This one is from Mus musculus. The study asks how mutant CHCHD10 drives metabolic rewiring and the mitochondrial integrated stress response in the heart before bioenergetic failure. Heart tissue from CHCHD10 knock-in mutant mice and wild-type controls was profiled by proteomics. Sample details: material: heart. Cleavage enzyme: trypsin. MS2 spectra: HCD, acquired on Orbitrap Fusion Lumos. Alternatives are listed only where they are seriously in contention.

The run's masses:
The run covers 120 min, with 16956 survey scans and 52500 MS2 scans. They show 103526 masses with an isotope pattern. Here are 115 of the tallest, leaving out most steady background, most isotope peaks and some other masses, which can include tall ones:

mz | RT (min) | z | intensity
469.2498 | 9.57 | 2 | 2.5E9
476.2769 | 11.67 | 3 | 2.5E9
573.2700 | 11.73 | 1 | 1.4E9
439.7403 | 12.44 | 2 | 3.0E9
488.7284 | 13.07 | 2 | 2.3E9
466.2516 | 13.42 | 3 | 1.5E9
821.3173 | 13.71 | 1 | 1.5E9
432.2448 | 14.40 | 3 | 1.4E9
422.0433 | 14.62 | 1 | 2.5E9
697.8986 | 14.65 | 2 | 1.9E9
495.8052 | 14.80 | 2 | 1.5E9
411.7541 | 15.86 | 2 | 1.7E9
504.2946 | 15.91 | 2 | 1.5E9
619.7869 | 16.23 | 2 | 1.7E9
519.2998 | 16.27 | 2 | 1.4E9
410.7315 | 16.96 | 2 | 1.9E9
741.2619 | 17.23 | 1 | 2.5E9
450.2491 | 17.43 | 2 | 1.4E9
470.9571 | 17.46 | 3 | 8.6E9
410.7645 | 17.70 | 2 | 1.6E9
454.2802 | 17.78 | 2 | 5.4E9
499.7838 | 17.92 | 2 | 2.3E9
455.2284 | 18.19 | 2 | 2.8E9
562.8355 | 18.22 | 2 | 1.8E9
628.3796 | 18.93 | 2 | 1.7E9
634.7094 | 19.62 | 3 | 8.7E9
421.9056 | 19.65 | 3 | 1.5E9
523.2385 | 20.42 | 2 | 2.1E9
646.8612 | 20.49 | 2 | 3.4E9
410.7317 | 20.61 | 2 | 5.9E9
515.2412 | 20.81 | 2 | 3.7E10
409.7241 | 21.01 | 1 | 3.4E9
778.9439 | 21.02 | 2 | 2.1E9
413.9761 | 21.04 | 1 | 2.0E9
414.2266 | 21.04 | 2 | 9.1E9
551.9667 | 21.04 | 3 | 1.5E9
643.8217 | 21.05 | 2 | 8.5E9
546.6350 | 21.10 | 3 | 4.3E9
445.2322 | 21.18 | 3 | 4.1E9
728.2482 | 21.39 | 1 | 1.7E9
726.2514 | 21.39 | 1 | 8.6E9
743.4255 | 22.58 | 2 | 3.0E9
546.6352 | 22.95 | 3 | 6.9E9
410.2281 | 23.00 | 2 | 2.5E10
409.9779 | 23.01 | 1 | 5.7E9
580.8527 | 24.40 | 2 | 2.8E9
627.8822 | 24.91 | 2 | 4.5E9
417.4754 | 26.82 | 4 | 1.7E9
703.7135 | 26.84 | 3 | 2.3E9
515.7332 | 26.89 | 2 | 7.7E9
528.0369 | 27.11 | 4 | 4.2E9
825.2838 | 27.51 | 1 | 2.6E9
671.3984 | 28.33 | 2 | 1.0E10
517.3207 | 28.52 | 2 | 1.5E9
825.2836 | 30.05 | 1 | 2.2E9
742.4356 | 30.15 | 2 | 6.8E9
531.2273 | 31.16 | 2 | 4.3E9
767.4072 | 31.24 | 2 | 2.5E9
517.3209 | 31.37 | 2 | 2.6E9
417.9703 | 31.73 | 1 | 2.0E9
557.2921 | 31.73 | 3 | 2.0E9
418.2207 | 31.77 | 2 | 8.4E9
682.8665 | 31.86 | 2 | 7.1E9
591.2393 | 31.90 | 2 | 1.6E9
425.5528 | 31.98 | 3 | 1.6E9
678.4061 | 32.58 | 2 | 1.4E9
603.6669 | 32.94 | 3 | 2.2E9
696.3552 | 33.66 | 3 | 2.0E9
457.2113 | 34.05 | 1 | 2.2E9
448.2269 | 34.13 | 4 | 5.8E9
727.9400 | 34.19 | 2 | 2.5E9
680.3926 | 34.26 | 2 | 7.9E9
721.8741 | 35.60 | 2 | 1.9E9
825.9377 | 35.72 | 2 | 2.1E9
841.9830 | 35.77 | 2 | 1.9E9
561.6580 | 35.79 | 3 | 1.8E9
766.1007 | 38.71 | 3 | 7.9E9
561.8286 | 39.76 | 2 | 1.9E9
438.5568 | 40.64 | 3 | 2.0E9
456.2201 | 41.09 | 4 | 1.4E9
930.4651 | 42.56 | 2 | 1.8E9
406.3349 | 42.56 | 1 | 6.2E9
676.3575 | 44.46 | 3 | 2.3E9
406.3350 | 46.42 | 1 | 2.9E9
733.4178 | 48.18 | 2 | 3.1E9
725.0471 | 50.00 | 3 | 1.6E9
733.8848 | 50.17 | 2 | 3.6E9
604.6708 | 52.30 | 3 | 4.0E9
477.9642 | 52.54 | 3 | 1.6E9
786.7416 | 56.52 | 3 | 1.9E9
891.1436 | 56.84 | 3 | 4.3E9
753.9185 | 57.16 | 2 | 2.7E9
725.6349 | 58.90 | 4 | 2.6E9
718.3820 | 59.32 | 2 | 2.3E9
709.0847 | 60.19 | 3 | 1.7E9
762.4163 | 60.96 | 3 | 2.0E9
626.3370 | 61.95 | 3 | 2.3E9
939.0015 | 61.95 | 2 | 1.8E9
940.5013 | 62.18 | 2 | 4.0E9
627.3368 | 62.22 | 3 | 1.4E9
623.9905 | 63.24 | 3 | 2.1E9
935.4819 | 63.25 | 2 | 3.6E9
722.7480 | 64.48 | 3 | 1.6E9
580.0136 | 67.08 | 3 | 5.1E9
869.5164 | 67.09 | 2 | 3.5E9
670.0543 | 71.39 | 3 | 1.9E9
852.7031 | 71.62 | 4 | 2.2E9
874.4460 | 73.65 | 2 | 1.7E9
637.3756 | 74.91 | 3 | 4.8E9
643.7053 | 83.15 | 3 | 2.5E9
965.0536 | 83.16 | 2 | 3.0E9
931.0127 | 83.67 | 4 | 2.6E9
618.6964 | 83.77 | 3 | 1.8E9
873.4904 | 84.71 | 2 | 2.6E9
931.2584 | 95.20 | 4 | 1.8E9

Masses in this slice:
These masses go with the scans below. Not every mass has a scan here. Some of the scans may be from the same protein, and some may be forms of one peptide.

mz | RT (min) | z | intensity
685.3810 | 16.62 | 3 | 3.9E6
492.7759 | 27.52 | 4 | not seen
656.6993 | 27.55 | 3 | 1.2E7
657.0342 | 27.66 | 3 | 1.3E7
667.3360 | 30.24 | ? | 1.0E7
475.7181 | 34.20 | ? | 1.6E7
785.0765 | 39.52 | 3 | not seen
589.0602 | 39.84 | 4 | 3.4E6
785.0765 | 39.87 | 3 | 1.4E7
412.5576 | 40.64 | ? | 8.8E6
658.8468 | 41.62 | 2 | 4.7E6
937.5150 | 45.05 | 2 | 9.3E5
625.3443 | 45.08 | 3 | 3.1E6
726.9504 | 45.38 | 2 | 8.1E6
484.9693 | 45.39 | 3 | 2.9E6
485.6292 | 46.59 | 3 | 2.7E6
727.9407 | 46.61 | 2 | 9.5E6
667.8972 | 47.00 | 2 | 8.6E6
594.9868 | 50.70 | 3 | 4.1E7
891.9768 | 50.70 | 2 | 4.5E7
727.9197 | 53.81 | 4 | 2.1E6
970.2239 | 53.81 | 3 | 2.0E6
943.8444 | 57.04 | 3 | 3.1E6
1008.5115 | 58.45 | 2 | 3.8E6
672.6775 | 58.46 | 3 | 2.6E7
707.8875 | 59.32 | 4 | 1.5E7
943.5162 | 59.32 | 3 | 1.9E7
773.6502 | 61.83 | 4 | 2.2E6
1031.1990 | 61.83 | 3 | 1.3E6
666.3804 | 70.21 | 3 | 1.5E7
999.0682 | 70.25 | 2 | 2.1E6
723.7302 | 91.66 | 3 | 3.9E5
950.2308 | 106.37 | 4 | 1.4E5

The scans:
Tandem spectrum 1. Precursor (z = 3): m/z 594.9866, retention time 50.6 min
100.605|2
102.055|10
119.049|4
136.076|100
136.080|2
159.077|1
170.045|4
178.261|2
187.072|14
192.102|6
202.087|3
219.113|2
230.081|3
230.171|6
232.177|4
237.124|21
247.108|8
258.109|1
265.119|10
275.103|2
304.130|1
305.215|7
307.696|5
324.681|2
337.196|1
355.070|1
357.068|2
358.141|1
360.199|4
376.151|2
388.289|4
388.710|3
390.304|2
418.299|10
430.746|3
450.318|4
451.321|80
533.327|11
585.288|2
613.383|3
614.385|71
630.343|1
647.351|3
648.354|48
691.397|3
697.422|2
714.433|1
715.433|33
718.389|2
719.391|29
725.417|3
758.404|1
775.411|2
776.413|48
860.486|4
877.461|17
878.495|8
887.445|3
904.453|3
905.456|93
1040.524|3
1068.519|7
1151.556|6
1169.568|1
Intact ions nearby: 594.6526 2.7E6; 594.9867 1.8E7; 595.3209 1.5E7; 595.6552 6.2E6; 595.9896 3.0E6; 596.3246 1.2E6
Candidate: [+304.2071]-LDDAGEYTYK[+304.2071], 99%
From: Titin (Ttn, A2ASS6)
Ion assignments: 102.055 [imm. E], 136.076 [imm. Y], 159.077 [internal-DA-CO], 187.072 [internal-DA], 237.124 [internal-YT-CO], 247.108 [internal-YT-H2O], 258.109 [internal-AGE], 265.119 [internal-YT], 305.215 [tag ion], 307.696 [y(2)²⁺], 390.304 [a(1)], 418.299 [b(1)], 430.746 [y(4)-H2O²⁺], 451.321 [y(1)], 533.327 [b(2)], 614.385 [y(2)], 630.343 [b(3)-H2O], 648.354 [b(3)], 691.397 [a(4)], 697.422 [y(3)-H2O], 715.433 [y(3)], 719.391 [b(4)], 758.404 [b(5)-H2O], 776.413 [b(5)], 860.486 [y(4)-H2O], 877.461 [a(6)], 878.495 [y(4)], 887.445 [b(6)-H2O], 905.456 [b(6)], 1040.524 [a(7)], 1068.519 [b(7)], 1151.556 [b(8)-H2O], 1169.568 [b(8)]

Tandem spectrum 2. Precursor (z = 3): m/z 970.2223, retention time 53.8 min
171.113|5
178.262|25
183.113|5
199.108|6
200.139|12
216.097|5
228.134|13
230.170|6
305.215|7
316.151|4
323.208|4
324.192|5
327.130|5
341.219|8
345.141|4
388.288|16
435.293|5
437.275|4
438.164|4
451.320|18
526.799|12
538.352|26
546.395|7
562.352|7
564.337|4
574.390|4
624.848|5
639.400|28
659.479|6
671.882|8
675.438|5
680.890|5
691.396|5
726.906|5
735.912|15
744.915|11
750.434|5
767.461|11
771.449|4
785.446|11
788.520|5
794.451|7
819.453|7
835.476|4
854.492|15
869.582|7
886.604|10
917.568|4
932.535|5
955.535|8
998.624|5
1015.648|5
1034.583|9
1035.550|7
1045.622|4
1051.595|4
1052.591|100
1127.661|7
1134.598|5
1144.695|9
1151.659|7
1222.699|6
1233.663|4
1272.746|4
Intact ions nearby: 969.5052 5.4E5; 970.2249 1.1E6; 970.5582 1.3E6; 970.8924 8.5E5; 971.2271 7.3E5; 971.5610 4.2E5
Candidate: QVLLK[+304.2071]EEQSEVVAVPTSQTSK[+304.2071], 99%
From: Titin (Ttn, A2ASS6)
Ion assignments: 171.113 [internal-VA], 199.108 [internal-PT], 200.139 [a(2)], 216.097 [internal-QS], 228.134 [b(2)], 305.215 [tag ion], 316.151 [internal-SEV], 323.208 [b(3)-H2O], 324.192 [b(3)-NH3], 327.130 [internal-EQS-H2O], 341.219 [b(3)], 345.141 [internal-EQS], 435.293 [b(5)-NH3²⁺], 437.275 [b(4)-NH3], 451.320 [y(1)], 526.799 [y(7)²⁺], 538.352 [y(2)], 546.395 [internal-LK[+304.2071]], 562.352 [internal-K[+304.2071]E], 564.337 [b(7)-NH3²⁺], 639.400 [y(3)], 659.479 [internal-LLK[+304.2071]], 671.882 [b(9)-NH3²⁺], 675.438 [internal-LK[+304.2071]E], 691.396 [internal-K[+304.2071]EE], 735.912 [b(10)-H2O²⁺], 744.915 [b(10)²⁺], 750.434 [y(4)-NH3], 767.461 [y(4)], 785.446 [b(11)-H2O²⁺], 788.520 [internal-LLK[+304.2071]E], 794.451 [b(11)²⁺], 819.453 [internal-K[+304.2071]EEQ], 835.476 [b(12)-NH3²⁺], 854.492 [y(5)], 869.582 [b(5)-NH3], 886.604 [b(5)], 955.535 [y(6)], 998.624 [b(6)-NH3], 1015.648 [b(6)], 1034.583 [y(7)-H2O], 1052.591 [y(7)], 1127.661 [b(7)-NH3], 1144.695 [b(7)], 1151.659 [y(8)], 1222.699 [y(9)], 1272.746 [b(8)]

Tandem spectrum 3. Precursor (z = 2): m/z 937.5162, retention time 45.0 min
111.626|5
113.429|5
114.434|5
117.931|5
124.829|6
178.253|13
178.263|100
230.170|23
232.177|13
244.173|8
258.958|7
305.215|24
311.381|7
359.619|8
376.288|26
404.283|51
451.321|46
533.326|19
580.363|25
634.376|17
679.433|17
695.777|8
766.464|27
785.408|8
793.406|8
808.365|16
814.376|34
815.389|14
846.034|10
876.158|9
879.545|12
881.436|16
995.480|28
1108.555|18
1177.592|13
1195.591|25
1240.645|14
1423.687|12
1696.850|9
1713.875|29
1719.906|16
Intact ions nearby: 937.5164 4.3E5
Candidate: [+304.2071]-VETSC[+57.0215]NLSVEK[+304.2071], 99%
From: Titin (Ttn, A2ASS6)
Ion assignments: 305.215 [tag ion], 376.288 [a(1)], 404.283 [b(1)], 451.321 [y(1)], 533.326 [b(2)], 580.363 [y(2)], 634.376 [b(3)], 679.433 [y(3)], 766.464 [y(4)], 879.545 [y(5)], 881.436 [b(5)], 995.480 [b(6)], 1108.555 [b(7)], 1177.592 [b(8)-H2O], 1195.591 [b(8)], 1240.645 [y(8)]

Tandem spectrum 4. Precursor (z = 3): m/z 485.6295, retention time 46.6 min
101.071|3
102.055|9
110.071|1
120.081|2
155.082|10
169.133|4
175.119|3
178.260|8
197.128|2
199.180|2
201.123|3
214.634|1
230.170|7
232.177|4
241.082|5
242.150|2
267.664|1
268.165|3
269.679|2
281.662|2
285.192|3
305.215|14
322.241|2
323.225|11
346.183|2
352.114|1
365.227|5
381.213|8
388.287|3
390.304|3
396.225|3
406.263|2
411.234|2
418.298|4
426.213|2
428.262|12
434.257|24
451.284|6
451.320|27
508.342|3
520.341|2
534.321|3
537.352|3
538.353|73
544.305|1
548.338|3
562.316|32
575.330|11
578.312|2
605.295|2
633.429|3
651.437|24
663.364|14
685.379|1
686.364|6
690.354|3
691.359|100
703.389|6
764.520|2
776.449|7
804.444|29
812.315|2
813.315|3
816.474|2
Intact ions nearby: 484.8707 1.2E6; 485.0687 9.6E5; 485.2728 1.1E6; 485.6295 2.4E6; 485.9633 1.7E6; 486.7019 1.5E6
Candidate: [+304.2071]-EQELLSK[+304.2071], 99%
From: Titin (Ttn, A2ASS6)
Ion assignments: 101.071 [imm. Q], 102.055 [imm. E], 201.123 [internal-LS], 269.679 [y(2)²⁺], 305.215 [tag ion], 406.263 [a(1)], 434.257 [b(1)], 451.320 [y(1)], 520.341 [y(2)-H2O], 534.321 [a(2)], 538.353 [y(2)], 544.305 [b(2)-H2O], 562.316 [b(2)], 633.429 [y(3)-H2O], 651.437 [y(3)], 663.364 [a(3)], 691.359 [b(3)], 764.520 [y(4)], 776.449 [a(4)], 804.444 [b(4)]

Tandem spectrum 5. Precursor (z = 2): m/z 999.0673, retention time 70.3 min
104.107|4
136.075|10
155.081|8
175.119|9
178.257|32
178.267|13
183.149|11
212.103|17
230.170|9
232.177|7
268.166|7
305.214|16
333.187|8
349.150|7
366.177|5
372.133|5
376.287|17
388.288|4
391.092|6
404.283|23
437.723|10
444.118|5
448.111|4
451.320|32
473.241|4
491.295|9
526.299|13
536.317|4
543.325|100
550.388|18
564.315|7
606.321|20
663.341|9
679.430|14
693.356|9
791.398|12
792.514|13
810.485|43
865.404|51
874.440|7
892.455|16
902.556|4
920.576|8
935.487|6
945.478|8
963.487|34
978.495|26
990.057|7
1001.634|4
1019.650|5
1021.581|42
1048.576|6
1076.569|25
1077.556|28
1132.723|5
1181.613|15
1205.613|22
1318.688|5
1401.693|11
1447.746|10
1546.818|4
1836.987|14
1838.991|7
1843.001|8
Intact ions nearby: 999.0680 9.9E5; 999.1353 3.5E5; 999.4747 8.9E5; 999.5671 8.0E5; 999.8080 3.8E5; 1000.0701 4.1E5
Candidate: [+304.2071]-VC[+57.0215]EGDIVQLEVK[+304.2071], 99%
From: Titin (Ttn, A2ASS6)
Ion assignments: 305.214 [tag ion], 376.287 [a(1)], 404.283 [b(1)], 451.320 [y(1)], 536.317 [a(2)], 550.388 [y(2)], 564.315 [b(2)], 679.430 [y(3)], 693.356 [b(3)], 792.514 [y(4)], 865.404 [b(5)], 902.556 [y(5)-H2O], 920.576 [y(5)], 978.495 [b(6)], 990.057 [p-H2O²⁺], 1001.634 [y(6)-H2O], 1019.650 [y(6)], 1077.556 [b(7)], 1132.723 [y(7)], 1205.613 [b(8)], 1318.688 [b(9)], 1447.746 [b(10)], 1546.818 [b(11)]
Probably co-isolated: [+304.2071]-WDGQTAIC[+57.0215]DDGAGYC[+57.0215]PNPGIPIGTR, charge 3, m/z 999.14; its peaks: 175.119 [y(1)], 333.187 [y(3)], 543.325 [y(5)], 606.321 [b(2)], 663.341 [b(3)], 791.398 [b(4)], 810.485 [y(8)], 892.455 [b(5)], 963.487 [b(6)], 1021.581 [y(10)], 1076.569 [b(7)], 1181.613 [y(11)], 1401.693 [y(13)]

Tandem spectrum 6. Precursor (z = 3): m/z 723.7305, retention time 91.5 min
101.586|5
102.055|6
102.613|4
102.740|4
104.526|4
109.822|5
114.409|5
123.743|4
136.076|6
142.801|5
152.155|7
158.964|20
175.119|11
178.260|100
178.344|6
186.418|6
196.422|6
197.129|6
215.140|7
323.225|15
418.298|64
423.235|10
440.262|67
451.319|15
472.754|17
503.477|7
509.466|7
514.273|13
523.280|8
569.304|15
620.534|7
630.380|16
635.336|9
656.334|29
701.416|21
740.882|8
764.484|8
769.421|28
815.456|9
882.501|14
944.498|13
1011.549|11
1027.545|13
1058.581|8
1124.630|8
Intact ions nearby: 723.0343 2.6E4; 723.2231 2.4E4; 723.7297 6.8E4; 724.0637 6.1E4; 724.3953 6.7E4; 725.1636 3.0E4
Candidate: [+304.2071]-LPN[+0.9840]ANETLELLSEPPAR, 98%
From: Titin (Ttn, A2ASS6)
Ion assignments: 102.055 [imm. E], 175.119 [y(1)], 197.129 [internal-TL-H2O], 215.140 [internal-TL], 418.298 [b(1)], 423.235 [y(4)-NH3], 440.262 [y(4)], 569.304 [y(5)], 630.380 [b(3)], 656.334 [y(6)], 701.416 [b(4)], 769.421 [y(7)], 815.456 [b(5)], 882.501 [y(8)], 944.498 [b(6)], 1011.549 [y(9)], 1027.545 [b(7)-H2O], 1124.630 [y(10)]

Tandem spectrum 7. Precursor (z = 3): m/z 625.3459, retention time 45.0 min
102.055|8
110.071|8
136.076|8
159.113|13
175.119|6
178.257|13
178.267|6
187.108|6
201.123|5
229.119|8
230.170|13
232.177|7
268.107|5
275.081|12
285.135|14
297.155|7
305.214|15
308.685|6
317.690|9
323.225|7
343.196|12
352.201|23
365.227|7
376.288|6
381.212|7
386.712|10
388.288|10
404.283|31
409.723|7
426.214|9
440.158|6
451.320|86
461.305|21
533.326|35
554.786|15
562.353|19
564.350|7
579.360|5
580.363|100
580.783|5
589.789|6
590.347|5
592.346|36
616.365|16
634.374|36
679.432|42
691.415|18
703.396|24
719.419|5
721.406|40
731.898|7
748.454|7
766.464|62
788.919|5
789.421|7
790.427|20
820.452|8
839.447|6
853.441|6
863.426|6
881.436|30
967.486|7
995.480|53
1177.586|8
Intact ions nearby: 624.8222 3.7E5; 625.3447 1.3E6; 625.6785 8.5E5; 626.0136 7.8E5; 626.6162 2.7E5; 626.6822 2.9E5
Same neutral mass as scan 3, at another charge and at about the same time. Recurring here: that scan's b(2), b(3), b(5), b(6), y(1), y(2), y(3) and y(4).
Candidate: [+304.2071]-VETSC[+57.0215]NLSVEK[+304.2071], 99%
From: Titin (Ttn, A2ASS6)
Ion assignments: 102.055 [imm. E], 159.113 [internal-SV-CO], 187.108 [internal-SV], 201.123 [internal-LS], 229.119 [internal-VE], 275.081 [internal-C[+57.0215]N], 305.214 [tag ion], 376.288 [a(1)], 404.283 [b(1)], 451.320 [y(1)], 533.326 [b(2)], 562.353 [y(2)-H2O], 580.363 [y(2)], 616.365 [b(3)-H2O], 634.374 [b(3)], 679.432 [y(3)], 703.396 [b(4)-H2O], 721.406 [b(4)], 748.454 [y(4)-H2O], 766.464 [y(4)], 853.441 [a(5)], 863.426 [b(5)-H2O], 881.436 [b(5)], 967.486 [a(6)], 995.480 [b(6)], 1177.586 [b(8)-H2O]

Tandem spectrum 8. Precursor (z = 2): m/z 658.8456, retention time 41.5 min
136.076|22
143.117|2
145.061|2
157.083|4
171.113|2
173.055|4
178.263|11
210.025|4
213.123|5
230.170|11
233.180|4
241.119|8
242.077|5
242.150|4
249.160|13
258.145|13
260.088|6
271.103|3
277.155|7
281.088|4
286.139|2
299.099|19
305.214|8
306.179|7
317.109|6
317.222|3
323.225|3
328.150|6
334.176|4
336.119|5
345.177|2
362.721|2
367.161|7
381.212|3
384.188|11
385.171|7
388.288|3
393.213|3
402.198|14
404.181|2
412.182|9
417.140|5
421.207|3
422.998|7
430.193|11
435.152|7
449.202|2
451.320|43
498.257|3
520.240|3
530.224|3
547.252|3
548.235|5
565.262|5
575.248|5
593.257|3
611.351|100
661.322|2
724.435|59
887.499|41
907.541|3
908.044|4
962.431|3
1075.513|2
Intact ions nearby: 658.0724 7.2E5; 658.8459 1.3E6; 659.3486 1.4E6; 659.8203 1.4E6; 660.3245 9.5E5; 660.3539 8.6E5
Candidate: GDSGLYLC[+57.0215]K[+304.2071], 99%
From: Titin (Ttn, A2ASS6)
Ion assignments: 136.076 [imm. Y], 143.117 [internal-GL-CO], 145.061 [a(2)], 171.113 [internal-GL], 173.055 [b(2)], 242.077 [b(3)-H2O], 249.160 [internal-LY-CO], 258.145 [internal-SGL], 260.088 [b(3)], 277.155 [internal-LY], 299.099 [b(4)-H2O], 305.214 [tag ion], 317.109 [b(4)], 334.176 [internal-GLY], 402.198 [a(5)], 412.182 [b(5)-H2O], 421.207 [internal-SGLY], 430.193 [b(5)], 451.320 [y(1)], 565.262 [a(6)], 575.248 [b(6)-H2O], 593.257 [b(6)], 611.351 [y(2)], 724.435 [y(3)], 887.499 [y(4)]

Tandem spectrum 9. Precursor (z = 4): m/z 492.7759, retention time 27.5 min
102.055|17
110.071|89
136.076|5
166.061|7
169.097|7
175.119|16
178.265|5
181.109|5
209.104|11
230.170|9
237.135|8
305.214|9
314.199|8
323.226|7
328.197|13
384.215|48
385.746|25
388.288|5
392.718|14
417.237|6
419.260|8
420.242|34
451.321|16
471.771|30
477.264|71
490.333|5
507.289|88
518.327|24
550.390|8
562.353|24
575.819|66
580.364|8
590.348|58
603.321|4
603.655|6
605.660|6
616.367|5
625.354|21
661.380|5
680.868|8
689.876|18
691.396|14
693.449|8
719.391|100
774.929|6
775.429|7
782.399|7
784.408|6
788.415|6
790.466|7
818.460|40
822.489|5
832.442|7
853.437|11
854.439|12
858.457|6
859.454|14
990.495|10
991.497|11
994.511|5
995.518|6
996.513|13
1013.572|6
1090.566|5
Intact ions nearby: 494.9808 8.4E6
Candidate: [+304.2071]-DGIEVHAGDK[+304.2071]YR, 99%
From: Titin (Ttn, A2ASS6)
Ion assignments: 102.055 [imm. E], 110.071 [imm. H], 136.076 [imm. Y], 175.119 [y(1)], 181.109 [internal-HA-CO], 209.104 [internal-HA], 237.135 [internal-VH], 305.214 [tag ion], 384.215 [y(7)³⁺], 385.746 [y(3)²⁺], 417.237 [y(8)³⁺], 420.242 [b(1)], 471.771 [y(5)²⁺], 477.264 [b(2)], 507.289 [y(6)²⁺], 562.353 [a(3)], 575.819 [y(7)²⁺], 590.348 [b(3)], 625.354 [y(8)²⁺], 680.868 [y(9)-H2O²⁺], 689.876 [y(9)²⁺], 691.396 [a(4)], 719.391 [b(4)], 774.929 [y(11)²⁺], 775.429 [y(11)²⁺ M+1], 790.466 [a(5)], 818.460 [b(5)], 1013.572 [y(6)]

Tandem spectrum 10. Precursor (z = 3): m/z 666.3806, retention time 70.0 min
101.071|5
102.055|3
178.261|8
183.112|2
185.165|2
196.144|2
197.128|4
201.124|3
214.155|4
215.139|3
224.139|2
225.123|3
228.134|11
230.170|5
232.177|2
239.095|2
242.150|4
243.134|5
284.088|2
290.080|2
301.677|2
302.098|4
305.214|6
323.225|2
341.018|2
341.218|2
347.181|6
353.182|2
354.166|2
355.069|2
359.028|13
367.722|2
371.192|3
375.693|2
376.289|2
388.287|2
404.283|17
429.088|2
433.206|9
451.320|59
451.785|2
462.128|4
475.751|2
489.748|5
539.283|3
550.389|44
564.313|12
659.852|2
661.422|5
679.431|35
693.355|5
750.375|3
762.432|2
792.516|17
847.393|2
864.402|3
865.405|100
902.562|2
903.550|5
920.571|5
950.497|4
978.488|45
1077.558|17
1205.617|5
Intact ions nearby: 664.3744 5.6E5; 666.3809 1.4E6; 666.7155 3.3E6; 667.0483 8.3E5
Same neutral mass as scan 5, in a different charge state and at about the same time. The peaks in common include scan 5's b(6), b(7), b(8), y(1), y(2), y(3), y(4) and y(5).
Candidate: [+304.2071]-VC[+57.0215]EGDIVQLEVK[+304.2071], 99%
From: Titin (Ttn, A2ASS6)
Ion assignments: 101.071 [imm. Q], 102.055 [imm. E], 214.155 [internal-QL-CO], 215.139 [internal-LE-CO], 225.123 [internal-LE-H2O], 228.134 [internal-VQ], 242.150 [internal-QL], 243.134 [internal-LE], 284.088 [internal-EGD-H2O], 290.080 [internal-C[+57.0215]E], 302.098 [internal-EGD], 305.214 [tag ion], 341.218 [internal-IVQ], 353.182 [internal-QLE-H2O], 371.192 [internal-QLE], 376.289 [a(1)], 404.283 [b(1)], 451.320 [y(1)], 451.785 [y(5)-H2O²⁺], 462.128 [internal-C[+57.0215]EGD], 550.389 [y(2)], 564.313 [b(2)], 661.422 [y(3)-H2O], 679.431 [y(3)], 693.355 [b(3)], 750.375 [b(4)], 792.516 [y(4)], 847.393 [b(5)-H2O], 865.405 [b(5)], 902.562 [y(5)-H2O], 903.550 [y(5)-NH3], 920.571 [y(5)], 950.497 [a(6)], 978.488 [b(6)], 1077.558 [b(7)], 1205.617 [b(8)]

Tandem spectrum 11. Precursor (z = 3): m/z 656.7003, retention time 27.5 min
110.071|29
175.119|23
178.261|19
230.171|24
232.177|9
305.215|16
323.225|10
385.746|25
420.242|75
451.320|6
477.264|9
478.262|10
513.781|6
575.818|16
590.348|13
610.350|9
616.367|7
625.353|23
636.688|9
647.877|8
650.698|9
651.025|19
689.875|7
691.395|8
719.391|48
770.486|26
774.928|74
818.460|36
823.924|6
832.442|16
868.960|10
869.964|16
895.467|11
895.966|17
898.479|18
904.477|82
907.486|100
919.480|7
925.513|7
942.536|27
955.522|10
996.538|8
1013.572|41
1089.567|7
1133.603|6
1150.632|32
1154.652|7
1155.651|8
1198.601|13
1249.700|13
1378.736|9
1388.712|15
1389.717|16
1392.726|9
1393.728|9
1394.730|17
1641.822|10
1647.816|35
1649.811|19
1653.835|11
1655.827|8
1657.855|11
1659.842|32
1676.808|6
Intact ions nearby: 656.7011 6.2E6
The same neutral mass as scan 9, at another charge and at about the same time. Recurring here: that scan's b(5), y(1), y(3)²⁺, y(6), y(7)²⁺, y(8)²⁺, y(9)²⁺ and y(11)²⁺.
Candidate: [+304.2071]-DGIEVHAGDK[+304.2071]YR, 99%
From: Titin (Ttn, A2ASS6)
Ion assignments: 110.071 [imm. H], 175.119 [y(1)], 305.215 [tag ion], 385.746 [y(3)²⁺], 420.242 [b(1)], 477.264 [b(2)], 478.262 [b(6)²⁺], 513.781 [b(7)²⁺], 575.818 [y(7)²⁺], 590.348 [b(3)], 625.353 [y(8)²⁺], 650.698 [p-H2O³⁺], 651.025 [p-NH3³⁺], 689.875 [y(9)²⁺], 691.395 [a(4)], 719.391 [b(4)], 770.486 [y(3)], 774.928 [y(11)²⁺], 818.460 [b(5)], 925.513 [y(5)-NH3], 942.536 [y(5)], 955.522 [b(6)], 996.538 [y(6)-NH3], 1013.572 [y(6)], 1133.603 [y(7)-NH3], 1150.632 [y(7)], 1198.601 [b(9)], 1249.700 [y(8)], 1378.736 [y(9)]

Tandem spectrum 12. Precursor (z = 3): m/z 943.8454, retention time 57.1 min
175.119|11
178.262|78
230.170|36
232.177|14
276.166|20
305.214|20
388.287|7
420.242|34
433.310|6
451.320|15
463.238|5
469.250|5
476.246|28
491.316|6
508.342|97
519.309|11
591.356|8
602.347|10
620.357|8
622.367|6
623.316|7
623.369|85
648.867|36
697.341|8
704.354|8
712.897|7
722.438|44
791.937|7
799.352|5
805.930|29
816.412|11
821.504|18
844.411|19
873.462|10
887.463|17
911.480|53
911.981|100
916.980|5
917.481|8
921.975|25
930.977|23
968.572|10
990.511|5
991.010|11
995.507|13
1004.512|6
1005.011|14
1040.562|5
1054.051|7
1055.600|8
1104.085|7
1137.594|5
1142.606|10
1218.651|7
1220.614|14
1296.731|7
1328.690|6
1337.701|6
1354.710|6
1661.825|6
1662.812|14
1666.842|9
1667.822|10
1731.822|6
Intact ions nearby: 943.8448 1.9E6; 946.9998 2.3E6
Candidate: [+304.2071]-DVTK[+304.2071]EDQGEYSFVVDGK[+304.2071] with an M+1 precursor, 99%
From: Titin (Ttn, A2ASS6)
Ion assignments: 305.214 [tag ion], 420.242 [b(1)], 433.310 [y(1)-H2O], 451.320 [y(1)], 491.316 [a(2)], 508.342 [y(2)], 519.309 [b(2)], 591.356 [b(5)²⁺], 602.347 [b(3)-H2O], 620.357 [b(3)], 623.369 [y(3)], 648.867 [b(6)²⁺], 712.897 [b(7)²⁺], 722.438 [y(4)], 805.930 [b(9)²⁺], 821.504 [y(5)], 887.463 [b(10)²⁺], 921.975 [b(11)-H2O²⁺], 930.977 [b(11)²⁺], 968.572 [y(6)], 995.507 [b(12)-H2O²⁺], 1004.512 [b(12)²⁺], 1005.011 [b(12)²⁺ M+1], 1054.051 [b(13)²⁺], 1055.600 [y(7)], 1296.731 [b(6)]

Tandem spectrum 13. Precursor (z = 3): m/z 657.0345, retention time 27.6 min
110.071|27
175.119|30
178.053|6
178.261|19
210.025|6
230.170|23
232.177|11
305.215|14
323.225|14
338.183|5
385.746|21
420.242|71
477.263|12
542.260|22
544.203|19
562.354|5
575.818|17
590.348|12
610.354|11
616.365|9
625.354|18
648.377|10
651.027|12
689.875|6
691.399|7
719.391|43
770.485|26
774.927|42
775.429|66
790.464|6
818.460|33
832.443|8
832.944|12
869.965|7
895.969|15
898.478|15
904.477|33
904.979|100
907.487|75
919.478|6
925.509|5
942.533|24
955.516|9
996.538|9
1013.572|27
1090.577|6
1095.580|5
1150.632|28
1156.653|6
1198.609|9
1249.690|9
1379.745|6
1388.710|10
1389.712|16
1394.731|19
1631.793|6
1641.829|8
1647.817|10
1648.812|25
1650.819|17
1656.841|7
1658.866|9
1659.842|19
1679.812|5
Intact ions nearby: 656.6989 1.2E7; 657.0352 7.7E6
Candidate: [+304.2071]-DGIEVHAGDK[+304.2071]YR with an M+1 precursor, 99%
From: Titin (Ttn, A2ASS6)
Ion assignments: 110.071 [imm. H], 175.119 [y(1)], 305.215 [tag ion], 338.183 [y(2)], 385.746 [y(3)²⁺], 420.242 [b(1)], 477.263 [b(2)], 562.354 [a(3)], 575.818 [y(7)²⁺], 590.348 [b(3)], 625.354 [y(8)²⁺], 651.027 [p-NH3³⁺], 689.875 [y(9)²⁺], 691.399 [a(4)], 719.391 [b(4)], 770.485 [y(3)], 774.927 [y(11)²⁺], 775.429 [y(11)²⁺ M+1], 790.464 [a(5)], 818.460 [b(5)], 925.509 [y(5)-NH3], 942.533 [y(5)], 955.516 [b(6)], 996.538 [y(6)-NH3], 1013.572 [y(6)], 1150.632 [y(7)], 1198.609 [b(9)], 1249.690 [y(8)]

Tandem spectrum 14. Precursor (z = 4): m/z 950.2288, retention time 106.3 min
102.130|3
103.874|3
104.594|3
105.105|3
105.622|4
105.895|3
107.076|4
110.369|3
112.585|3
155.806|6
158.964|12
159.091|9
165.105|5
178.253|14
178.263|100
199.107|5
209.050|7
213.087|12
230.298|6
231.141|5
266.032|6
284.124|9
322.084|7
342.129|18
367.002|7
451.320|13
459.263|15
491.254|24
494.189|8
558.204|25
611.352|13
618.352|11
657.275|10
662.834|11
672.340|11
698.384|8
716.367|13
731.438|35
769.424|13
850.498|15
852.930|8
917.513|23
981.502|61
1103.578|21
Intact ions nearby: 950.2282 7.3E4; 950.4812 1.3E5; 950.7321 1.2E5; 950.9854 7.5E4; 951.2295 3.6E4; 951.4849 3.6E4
Candidate: [+304.2071]-AQNLWGESTC[+57.0215]AAELLVLPEDTDVPDASC[+57.0215]K[+304.2071], 90%
From: Titin (Ttn, A2ASS6)
Ion assignments: 159.091 [imm. W], 284.124 [internal-PDA], 342.129 [internal-PED], 451.320 [y(1)], 491.254 [y(6)²⁺], 558.204 [internal-PEDTD], 611.352 [y(2)], 618.352 [b(3)], 657.275 [internal-PEDTDV], 698.384 [y(3)], 731.438 [b(4)], 769.424 [y(4)], 917.513 [b(5)], 981.502 [y(6)], 1103.578 [b(7)]

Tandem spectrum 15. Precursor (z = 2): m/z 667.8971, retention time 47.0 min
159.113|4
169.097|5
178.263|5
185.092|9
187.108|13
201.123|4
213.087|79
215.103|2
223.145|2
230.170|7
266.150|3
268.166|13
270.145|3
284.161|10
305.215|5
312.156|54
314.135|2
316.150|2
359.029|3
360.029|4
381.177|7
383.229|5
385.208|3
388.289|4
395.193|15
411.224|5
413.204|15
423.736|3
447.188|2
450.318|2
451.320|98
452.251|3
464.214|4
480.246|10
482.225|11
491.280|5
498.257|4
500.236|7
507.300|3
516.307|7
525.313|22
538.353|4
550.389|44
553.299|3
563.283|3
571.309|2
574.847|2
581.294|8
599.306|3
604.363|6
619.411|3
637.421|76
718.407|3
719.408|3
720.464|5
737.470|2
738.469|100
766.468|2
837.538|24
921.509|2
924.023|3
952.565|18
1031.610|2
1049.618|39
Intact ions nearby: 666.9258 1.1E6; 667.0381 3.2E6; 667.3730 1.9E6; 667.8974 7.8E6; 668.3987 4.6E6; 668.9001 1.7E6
Candidate: VSVPDVTSVK[+304.2071], 99%
From: Titin (Ttn, A2ASS6)
Ion assignments: 159.113 [a(2)], 169.097 [b(2)-H2O], 185.092 [internal-PD-CO], 187.108 [b(2)], 201.123 [internal-VT], 213.087 [internal-PD], 215.103 [internal-DV], 266.150 [internal-SVP-H2O], 268.166 [b(3)-H2O], 284.161 [internal-SVP], 305.215 [tag ion], 312.156 [internal-VPD], 316.150 [internal-DVT], 383.229 [b(4)], 411.224 [internal-VPDV], 413.204 [internal-PDVT], 451.320 [y(1)], 480.246 [b(5)-H2O], 498.257 [b(5)], 500.236 [internal-PDVTS], 516.307 [y(7)-H2O²⁺], 525.313 [y(7)²⁺], 550.389 [y(2)], 574.847 [y(8)²⁺], 599.306 [internal-PDVTSV], 619.411 [y(3)-H2O], 637.421 [y(3)], 720.464 [y(4)-H2O], 738.469 [y(4)], 837.538 [y(5)], 952.565 [y(6)], 1031.610 [y(7)-H2O], 1049.618 [y(7)]

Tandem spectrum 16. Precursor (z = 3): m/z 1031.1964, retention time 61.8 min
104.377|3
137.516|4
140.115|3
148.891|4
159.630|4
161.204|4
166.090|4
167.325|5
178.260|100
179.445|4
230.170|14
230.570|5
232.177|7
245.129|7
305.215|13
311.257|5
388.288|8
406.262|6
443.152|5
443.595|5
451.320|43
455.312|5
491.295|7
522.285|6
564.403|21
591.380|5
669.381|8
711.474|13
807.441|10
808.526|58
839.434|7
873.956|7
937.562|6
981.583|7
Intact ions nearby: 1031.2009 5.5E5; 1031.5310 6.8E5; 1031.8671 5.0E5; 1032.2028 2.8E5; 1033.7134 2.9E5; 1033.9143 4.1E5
Candidate: [+304.2071]-EK[+304.2071]DTM[+15.9949]ATFEC[+57.0215]ETSEPFIK[+304.2071], 90%
From: Titin (Ttn, A2ASS6)
Ion assignments: 245.129 [internal-PF], 305.215 [tag ion], 406.262 [a(1)], 451.320 [y(1)], 491.295 [b(3)²⁺], 564.403 [y(2)], 711.474 [y(3)], 808.526 [y(4)], 839.434 [b(9)²⁺], 937.562 [y(5)], 981.583 [b(3)]

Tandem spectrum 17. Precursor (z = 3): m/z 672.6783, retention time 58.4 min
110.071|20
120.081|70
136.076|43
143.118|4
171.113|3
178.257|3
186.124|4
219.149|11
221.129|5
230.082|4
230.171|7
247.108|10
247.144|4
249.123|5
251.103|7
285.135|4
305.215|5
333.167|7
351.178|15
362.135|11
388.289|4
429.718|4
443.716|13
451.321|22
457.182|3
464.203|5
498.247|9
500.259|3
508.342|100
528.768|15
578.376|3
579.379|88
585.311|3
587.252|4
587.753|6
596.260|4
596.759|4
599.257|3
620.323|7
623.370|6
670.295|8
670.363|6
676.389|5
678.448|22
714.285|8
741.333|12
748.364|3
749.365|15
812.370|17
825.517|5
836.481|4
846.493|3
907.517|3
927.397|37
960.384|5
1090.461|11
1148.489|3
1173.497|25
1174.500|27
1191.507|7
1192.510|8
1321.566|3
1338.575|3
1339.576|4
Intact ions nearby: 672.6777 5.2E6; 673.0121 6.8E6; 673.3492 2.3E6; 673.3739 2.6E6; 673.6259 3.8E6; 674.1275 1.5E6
Candidate: NVHFGDAADYTFVAGK[+304.2071], 99%
From: Titin (Ttn, A2ASS6)
Ion assignments: 110.071 [imm. H], 120.081 [imm. F], 136.076 [imm. Y], 143.118 [internal-VA-CO], 171.113 [internal-VA], 186.124 [a(2)], 219.149 [internal-FV-CO], 221.129 [internal-TF-CO], 247.144 [internal-FV], 249.123 [internal-TF], 285.135 [internal-HF], 305.215 [tag ion], 333.167 [b(3)-H2O], 351.178 [b(3)], 451.321 [y(1)], 457.182 [internal-HFGD], 464.203 [b(9)²⁺], 498.247 [b(4)], 508.342 [y(2)], 579.379 [y(3)], 587.252 [b(11)-H2O²⁺], 587.753 [b(11)-H2O²⁺ M+1], 596.260 [b(11)²⁺], 596.759 [b(11)²⁺ M+1], 670.295 [b(6)], 678.448 [y(4)], 741.333 [b(7)], 812.370 [b(8)], 825.517 [y(5)], 927.397 [b(9)], 1090.461 [b(10)], 1173.497 [b(11)-H2O], 1174.500 [b(11)-H2O M+1], 1191.507 [b(11)], 1192.510 [b(11) M+1], 1338.575 [b(12)], 1339.576 [b(12) M+1]

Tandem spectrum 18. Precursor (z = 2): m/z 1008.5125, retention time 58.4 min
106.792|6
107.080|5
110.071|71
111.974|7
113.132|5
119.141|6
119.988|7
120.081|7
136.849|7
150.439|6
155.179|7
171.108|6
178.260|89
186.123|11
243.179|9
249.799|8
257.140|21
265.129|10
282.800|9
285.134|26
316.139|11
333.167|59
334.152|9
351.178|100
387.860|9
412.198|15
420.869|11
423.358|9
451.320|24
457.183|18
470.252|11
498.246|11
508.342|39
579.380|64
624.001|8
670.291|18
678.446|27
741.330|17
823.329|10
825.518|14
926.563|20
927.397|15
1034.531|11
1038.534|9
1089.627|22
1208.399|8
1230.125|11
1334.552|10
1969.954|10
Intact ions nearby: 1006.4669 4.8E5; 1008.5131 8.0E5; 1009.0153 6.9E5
The same neutral mass as scan 17, in a different charge state and at about the same time. Shared peaks include scan 17's b(6), b(7), b(9), y(1), y(2), y(3), y(4) and y(5).
Candidate: NVHFGDAADYTFVAGK[+304.2071], 99%
From: Titin (Ttn, A2ASS6)
Ion assignments: 110.071 [imm. H], 120.081 [imm. F], 186.123 [a(2)], 257.140 [internal-HF-CO], 285.134 [internal-HF], 333.167 [b(3)-H2O], 334.152 [b(3)-NH3], 351.178 [b(3)], 451.320 [y(1)], 457.183 [internal-HFGD], 470.252 [a(4)], 498.246 [b(4)], 508.342 [y(2)], 579.380 [y(3)], 670.291 [b(6)], 678.446 [y(4)], 741.330 [b(7)], 825.518 [y(5)], 926.563 [y(6)], 927.397 [b(9)], 1089.627 [y(7)]

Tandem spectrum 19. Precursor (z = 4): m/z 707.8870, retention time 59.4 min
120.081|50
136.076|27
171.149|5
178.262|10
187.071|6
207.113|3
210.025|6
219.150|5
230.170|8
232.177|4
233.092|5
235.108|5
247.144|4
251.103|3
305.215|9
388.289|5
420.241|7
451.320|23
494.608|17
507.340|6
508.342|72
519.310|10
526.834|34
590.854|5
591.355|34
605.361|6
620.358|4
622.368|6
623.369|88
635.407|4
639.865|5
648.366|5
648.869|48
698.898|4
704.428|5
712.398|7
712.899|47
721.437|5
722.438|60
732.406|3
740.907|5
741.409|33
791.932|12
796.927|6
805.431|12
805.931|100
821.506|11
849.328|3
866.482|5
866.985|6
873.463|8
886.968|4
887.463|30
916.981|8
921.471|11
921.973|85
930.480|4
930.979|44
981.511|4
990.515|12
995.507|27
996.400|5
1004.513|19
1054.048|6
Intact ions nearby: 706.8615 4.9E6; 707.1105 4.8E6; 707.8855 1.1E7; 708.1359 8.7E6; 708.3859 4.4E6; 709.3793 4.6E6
Candidate: [+304.2071]-DVTK[+304.2071]EDQGEYSFVVDGK[+304.2071], 99%
From: Titin (Ttn, A2ASS6)
Ion assignments: 120.081 [imm. F], 136.076 [imm. Y], 187.071 [internal-GE], 207.113 [internal-SF-CO], 219.150 [internal-FV-CO], 233.092 [internal-YS-H2O], 235.108 [internal-SF], 247.144 [internal-FV], 251.103 [internal-YS], 305.215 [tag ion], 420.241 [b(1)], 451.320 [y(1)], 508.342 [y(2)], 519.310 [b(2)], 526.834 [b(4)²⁺], 591.355 [b(5)²⁺], 605.361 [y(3)-H2O], 620.358 [b(3)], 623.369 [y(3)], 639.865 [b(6)-H2O²⁺], 648.869 [b(6)²⁺], 704.428 [y(4)-H2O], 712.899 [b(7)²⁺], 722.438 [y(4)], 732.406 [b(8)-H2O²⁺], 741.409 [b(8)²⁺], 796.927 [b(9)-H2O²⁺], 805.931 [b(9)²⁺], 821.506 [y(5)], 887.463 [b(10)²⁺], 921.973 [b(11)-H2O²⁺], 930.979 [b(11)²⁺], 995.507 [b(12)-H2O²⁺], 1004.513 [b(12)²⁺], 1054.048 [b(13)²⁺]

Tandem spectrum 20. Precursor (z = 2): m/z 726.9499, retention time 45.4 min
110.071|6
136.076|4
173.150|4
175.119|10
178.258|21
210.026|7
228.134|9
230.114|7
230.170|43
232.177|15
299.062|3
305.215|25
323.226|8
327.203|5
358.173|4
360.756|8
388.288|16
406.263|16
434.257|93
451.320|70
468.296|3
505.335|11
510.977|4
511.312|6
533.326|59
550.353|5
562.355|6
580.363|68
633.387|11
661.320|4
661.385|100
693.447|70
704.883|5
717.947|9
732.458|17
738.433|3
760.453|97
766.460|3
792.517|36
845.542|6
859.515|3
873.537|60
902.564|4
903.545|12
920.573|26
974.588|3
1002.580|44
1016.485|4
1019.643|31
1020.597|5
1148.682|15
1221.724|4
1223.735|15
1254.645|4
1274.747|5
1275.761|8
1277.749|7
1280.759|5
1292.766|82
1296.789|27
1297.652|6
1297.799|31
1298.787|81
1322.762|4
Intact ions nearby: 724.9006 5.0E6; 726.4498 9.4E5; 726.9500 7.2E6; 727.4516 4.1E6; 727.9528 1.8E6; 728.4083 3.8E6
Candidate: [+304.2071]-EVQVIEK[+304.2071], 98%
From: Titin (Ttn, A2ASS6)
Ion assignments: 228.134 [internal-VQ], 305.215 [tag ion], 327.203 [internal-VQV], 406.263 [a(1)], 434.257 [b(1)], 451.320 [y(1)], 505.335 [a(2)], 533.326 [b(2)], 562.355 [y(2)-H2O], 580.363 [y(2)], 633.387 [a(3)], 661.385 [b(3)], 693.447 [y(3)], 717.947 [p-H2O²⁺], 732.458 [a(4)], 760.453 [b(4)], 792.517 [y(4)], 845.542 [a(5)], 873.537 [b(5)], 902.564 [y(5)-H2O], 903.545 [y(5)-NH3], 920.573 [y(5)], 974.588 [a(6)], 1002.580 [b(6)], 1019.643 [y(6)]

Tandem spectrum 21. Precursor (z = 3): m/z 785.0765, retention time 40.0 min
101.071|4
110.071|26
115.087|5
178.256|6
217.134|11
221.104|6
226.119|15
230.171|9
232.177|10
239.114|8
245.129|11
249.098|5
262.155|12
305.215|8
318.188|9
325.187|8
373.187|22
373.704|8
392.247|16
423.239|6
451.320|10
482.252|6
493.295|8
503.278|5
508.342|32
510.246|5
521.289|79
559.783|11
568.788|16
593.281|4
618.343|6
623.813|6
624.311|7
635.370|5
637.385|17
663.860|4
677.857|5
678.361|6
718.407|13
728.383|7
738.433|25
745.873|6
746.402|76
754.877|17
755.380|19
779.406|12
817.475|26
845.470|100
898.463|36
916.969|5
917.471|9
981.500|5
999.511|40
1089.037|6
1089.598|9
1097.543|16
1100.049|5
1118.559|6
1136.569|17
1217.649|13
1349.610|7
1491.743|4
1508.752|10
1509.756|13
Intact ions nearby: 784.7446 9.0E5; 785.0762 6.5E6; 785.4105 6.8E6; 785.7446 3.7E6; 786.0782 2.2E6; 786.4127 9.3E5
Candidate: [+304.2071]-SEPQVPFQHTC[+57.0215]TEGK[+304.2071], 99%
From: Titin (Ttn, A2ASS6)
Ion assignments: 101.071 [imm. Q], 110.071 [imm. H], 217.134 [internal-PF-CO], 221.104 [internal-HT-H2O], 226.119 [internal-PQ], 239.114 [internal-HT], 245.129 [internal-PF], 305.215 [tag ion], 325.187 [internal-PQV], 373.187 [internal-PFQ], 392.247 [b(1)], 451.320 [y(1)], 493.295 [a(2)], 503.278 [b(2)-H2O], 508.342 [y(2)], 510.246 [internal-PFQH], 521.289 [b(2)], 559.783 [y(7)-H2O²⁺], 568.788 [y(7)²⁺], 618.343 [b(3)], 623.813 [y(8)-H2O²⁺], 624.311 [y(8)-NH3²⁺], 637.385 [y(3)], 677.857 [b(9)²⁺], 678.361 [b(9)²⁺ M+1], 718.407 [a(4)], 728.383 [b(10)²⁺], 738.433 [y(4)], 745.873 [y(10)-H2O²⁺], 746.402 [b(4)], 754.877 [y(10)²⁺], 755.380 [y(10)²⁺ M+1], 779.406 [p-NH3³⁺], 817.475 [a(5)], 845.470 [b(5)], 898.463 [y(5)], 916.969 [y(13)²⁺], 917.471 [y(13)²⁺ M+1], 999.511 [y(6)], 1089.598 [b(7)], 1118.559 [y(7)-H2O], 1136.569 [y(7)], 1217.649 [b(8)], 1508.752 [y(10)], 1509.756 [y(10) M+1]

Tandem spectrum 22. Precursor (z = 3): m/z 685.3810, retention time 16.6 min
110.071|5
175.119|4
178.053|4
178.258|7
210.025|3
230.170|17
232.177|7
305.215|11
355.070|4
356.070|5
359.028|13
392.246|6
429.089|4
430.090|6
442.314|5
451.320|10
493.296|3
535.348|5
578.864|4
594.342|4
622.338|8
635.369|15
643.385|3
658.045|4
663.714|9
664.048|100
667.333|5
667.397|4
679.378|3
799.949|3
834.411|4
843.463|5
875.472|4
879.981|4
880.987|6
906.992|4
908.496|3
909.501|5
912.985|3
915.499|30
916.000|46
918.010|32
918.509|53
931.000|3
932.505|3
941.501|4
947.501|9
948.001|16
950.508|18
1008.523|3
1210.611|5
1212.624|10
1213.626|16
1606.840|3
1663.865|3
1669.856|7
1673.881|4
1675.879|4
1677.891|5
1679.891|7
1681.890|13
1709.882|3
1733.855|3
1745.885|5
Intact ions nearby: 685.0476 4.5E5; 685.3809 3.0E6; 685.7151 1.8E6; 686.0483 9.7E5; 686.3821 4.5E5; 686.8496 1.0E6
Candidate: [+304.2071]-STEM[+15.9949]ESGEK[+304.2071]K[+304.2071], 90%
From: Titin (Ttn, A2ASS6)
Ion assignments: 305.215 [tag ion], 392.246 [b(1)], 442.314 [y(2)²⁺], 451.320 [y(1)], 493.296 [b(2)], 535.348 [y(4)²⁺], 578.864 [y(5)²⁺], 594.342 [a(3)], 622.338 [b(3)], 643.385 [y(6)²⁺], 664.048 [p-CH4SO³⁺], 679.378 [p-H2O³⁺]

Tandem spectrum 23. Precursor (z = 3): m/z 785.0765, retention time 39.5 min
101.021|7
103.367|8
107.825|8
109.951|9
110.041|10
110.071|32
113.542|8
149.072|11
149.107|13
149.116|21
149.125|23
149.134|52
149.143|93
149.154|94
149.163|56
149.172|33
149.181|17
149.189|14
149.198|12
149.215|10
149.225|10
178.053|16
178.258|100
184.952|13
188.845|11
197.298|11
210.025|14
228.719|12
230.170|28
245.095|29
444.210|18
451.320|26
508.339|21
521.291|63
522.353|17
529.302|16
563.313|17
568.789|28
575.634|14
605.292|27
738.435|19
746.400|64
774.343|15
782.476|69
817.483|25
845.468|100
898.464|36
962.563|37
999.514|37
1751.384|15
The same precursor as scan 21. Shared peaks include that scan's b(4), b(5), y(1), y(2), y(4), y(5), y(6) and y(7)²⁺.
Candidate: [+304.2071]-SEPQVPFQHTC[+57.0215]TEGK[+304.2071], 99%
From: Titin (Ttn, A2ASS6)
Ion assignments: 110.071 [imm. H], 451.320 [y(1)], 508.339 [y(2)], 521.291 [b(2)], 568.789 [y(7)²⁺], 738.435 [y(4)], 746.400 [b(4)], 845.468 [b(5)], 898.464 [y(5)], 999.514 [y(6)]

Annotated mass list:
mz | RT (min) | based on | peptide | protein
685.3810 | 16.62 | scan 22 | [+304.2071]-STEM[+15.9949]ESGEK[+304.2071]K[+304.2071] | Ttn
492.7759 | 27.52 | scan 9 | [+304.2071]-DGIEVHAGDK[+304.2071]YR | Ttn
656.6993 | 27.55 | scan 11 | [+304.2071]-DGIEVHAGDK[+304.2071]YR | Ttn
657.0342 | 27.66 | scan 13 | [+304.2071]-DGIEVHAGDK[+304.2071]YR with an M+1 precursor | Ttn
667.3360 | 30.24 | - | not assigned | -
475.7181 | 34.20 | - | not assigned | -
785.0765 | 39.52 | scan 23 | [+304.2071]-SEPQVPFQHTC[+57.0215]TEGK[+304.2071] | Ttn
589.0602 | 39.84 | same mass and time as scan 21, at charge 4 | [+304.2071]-SEPQVPFQHTC[+57.0215]TEGK[+304.2071] | Ttn
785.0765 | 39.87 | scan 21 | [+304.2071]-SEPQVPFQHTC[+57.0215]TEGK[+304.2071] | Ttn
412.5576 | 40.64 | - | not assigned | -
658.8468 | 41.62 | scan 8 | GDSGLYLC[+57.0215]K[+304.2071] | Ttn
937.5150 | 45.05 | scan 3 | [+304.2071]-VETSC[+57.0215]NLSVEK[+304.2071] | Ttn
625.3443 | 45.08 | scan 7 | [+304.2071]-VETSC[+57.0215]NLSVEK[+304.2071] | Ttn
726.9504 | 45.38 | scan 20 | [+304.2071]-EVQVIEK[+304.2071] | Ttn
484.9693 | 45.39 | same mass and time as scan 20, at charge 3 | [+304.2071]-EVQVIEK[+304.2071] | Ttn
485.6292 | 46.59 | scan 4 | [+304.2071]-EQELLSK[+304.2071] | Ttn
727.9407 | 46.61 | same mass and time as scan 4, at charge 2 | [+304.2071]-EQELLSK[+304.2071] | Ttn
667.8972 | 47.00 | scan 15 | VSVPDVTSVK[+304.2071] | Ttn
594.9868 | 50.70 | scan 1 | [+304.2071]-LDDAGEYTYK[+304.2071] | Ttn
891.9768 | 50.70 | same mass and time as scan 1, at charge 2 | [+304.2071]-LDDAGEYTYK[+304.2071] | Ttn
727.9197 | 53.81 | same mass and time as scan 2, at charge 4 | QVLLK[+304.2071]EEQSEVVAVPTSQTSK[+304.2071] | Ttn
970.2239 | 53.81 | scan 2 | QVLLK[+304.2071]EEQSEVVAVPTSQTSK[+304.2071] | Ttn
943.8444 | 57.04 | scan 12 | [+304.2071]-DVTK[+304.2071]EDQGEYSFVVDGK[+304.2071] with an M+1 precursor | Ttn
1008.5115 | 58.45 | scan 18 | NVHFGDAADYTFVAGK[+304.2071] | Ttn
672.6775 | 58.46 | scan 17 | NVHFGDAADYTFVAGK[+304.2071] | Ttn
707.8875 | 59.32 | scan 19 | [+304.2071]-DVTK[+304.2071]EDQGEYSFVVDGK[+304.2071] | Ttn
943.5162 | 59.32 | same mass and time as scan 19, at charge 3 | [+304.2071]-DVTK[+304.2071]EDQGEYSFVVDGK[+304.2071] | Ttn
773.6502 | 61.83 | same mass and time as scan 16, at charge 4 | [+304.2071]-EK[+304.2071]DTM[+15.9949]ATFEC[+57.0215]ETSEPFIK[+304.2071] | Ttn
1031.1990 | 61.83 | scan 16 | [+304.2071]-EK[+304.2071]DTM[+15.9949]ATFEC[+57.0215]ETSEPFIK[+304.2071] | Ttn
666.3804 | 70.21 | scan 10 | [+304.2071]-VC[+57.0215]EGDIVQLEVK[+304.2071] | Ttn
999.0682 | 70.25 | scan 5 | [+304.2071]-VC[+57.0215]EGDIVQLEVK[+304.2071] | Ttn
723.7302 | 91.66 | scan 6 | [+304.2071]-LPN[+0.9840]ANETLELLSEPPAR | Ttn
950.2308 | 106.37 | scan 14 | [+304.2071]-AQNLWGESTC[+57.0215]AAELLVLPEDTDVPDASC[+57.0215]K[+304.2071] | Ttn

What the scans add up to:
- Scans 1, 2, 3, 4, 5, 6, 7, 8, 9, 10, 11, 12, 13, 14, 15, 16, 17, 18, 19, 20, 21, 22 and 23: 16 peptides of Titin (Ttn, A2ASS6). These scans cover residues 2193-2210, 2216-2227, 2333-2349, 2373-2384, 2474-2483, 2528-2538, 2689-2698, 3035-3050, 3161-3167, 3480-3496, 3605-3614, 3691-3728, 3952-3966, 4002-4022 and 4038-4044 of its 35213 residues.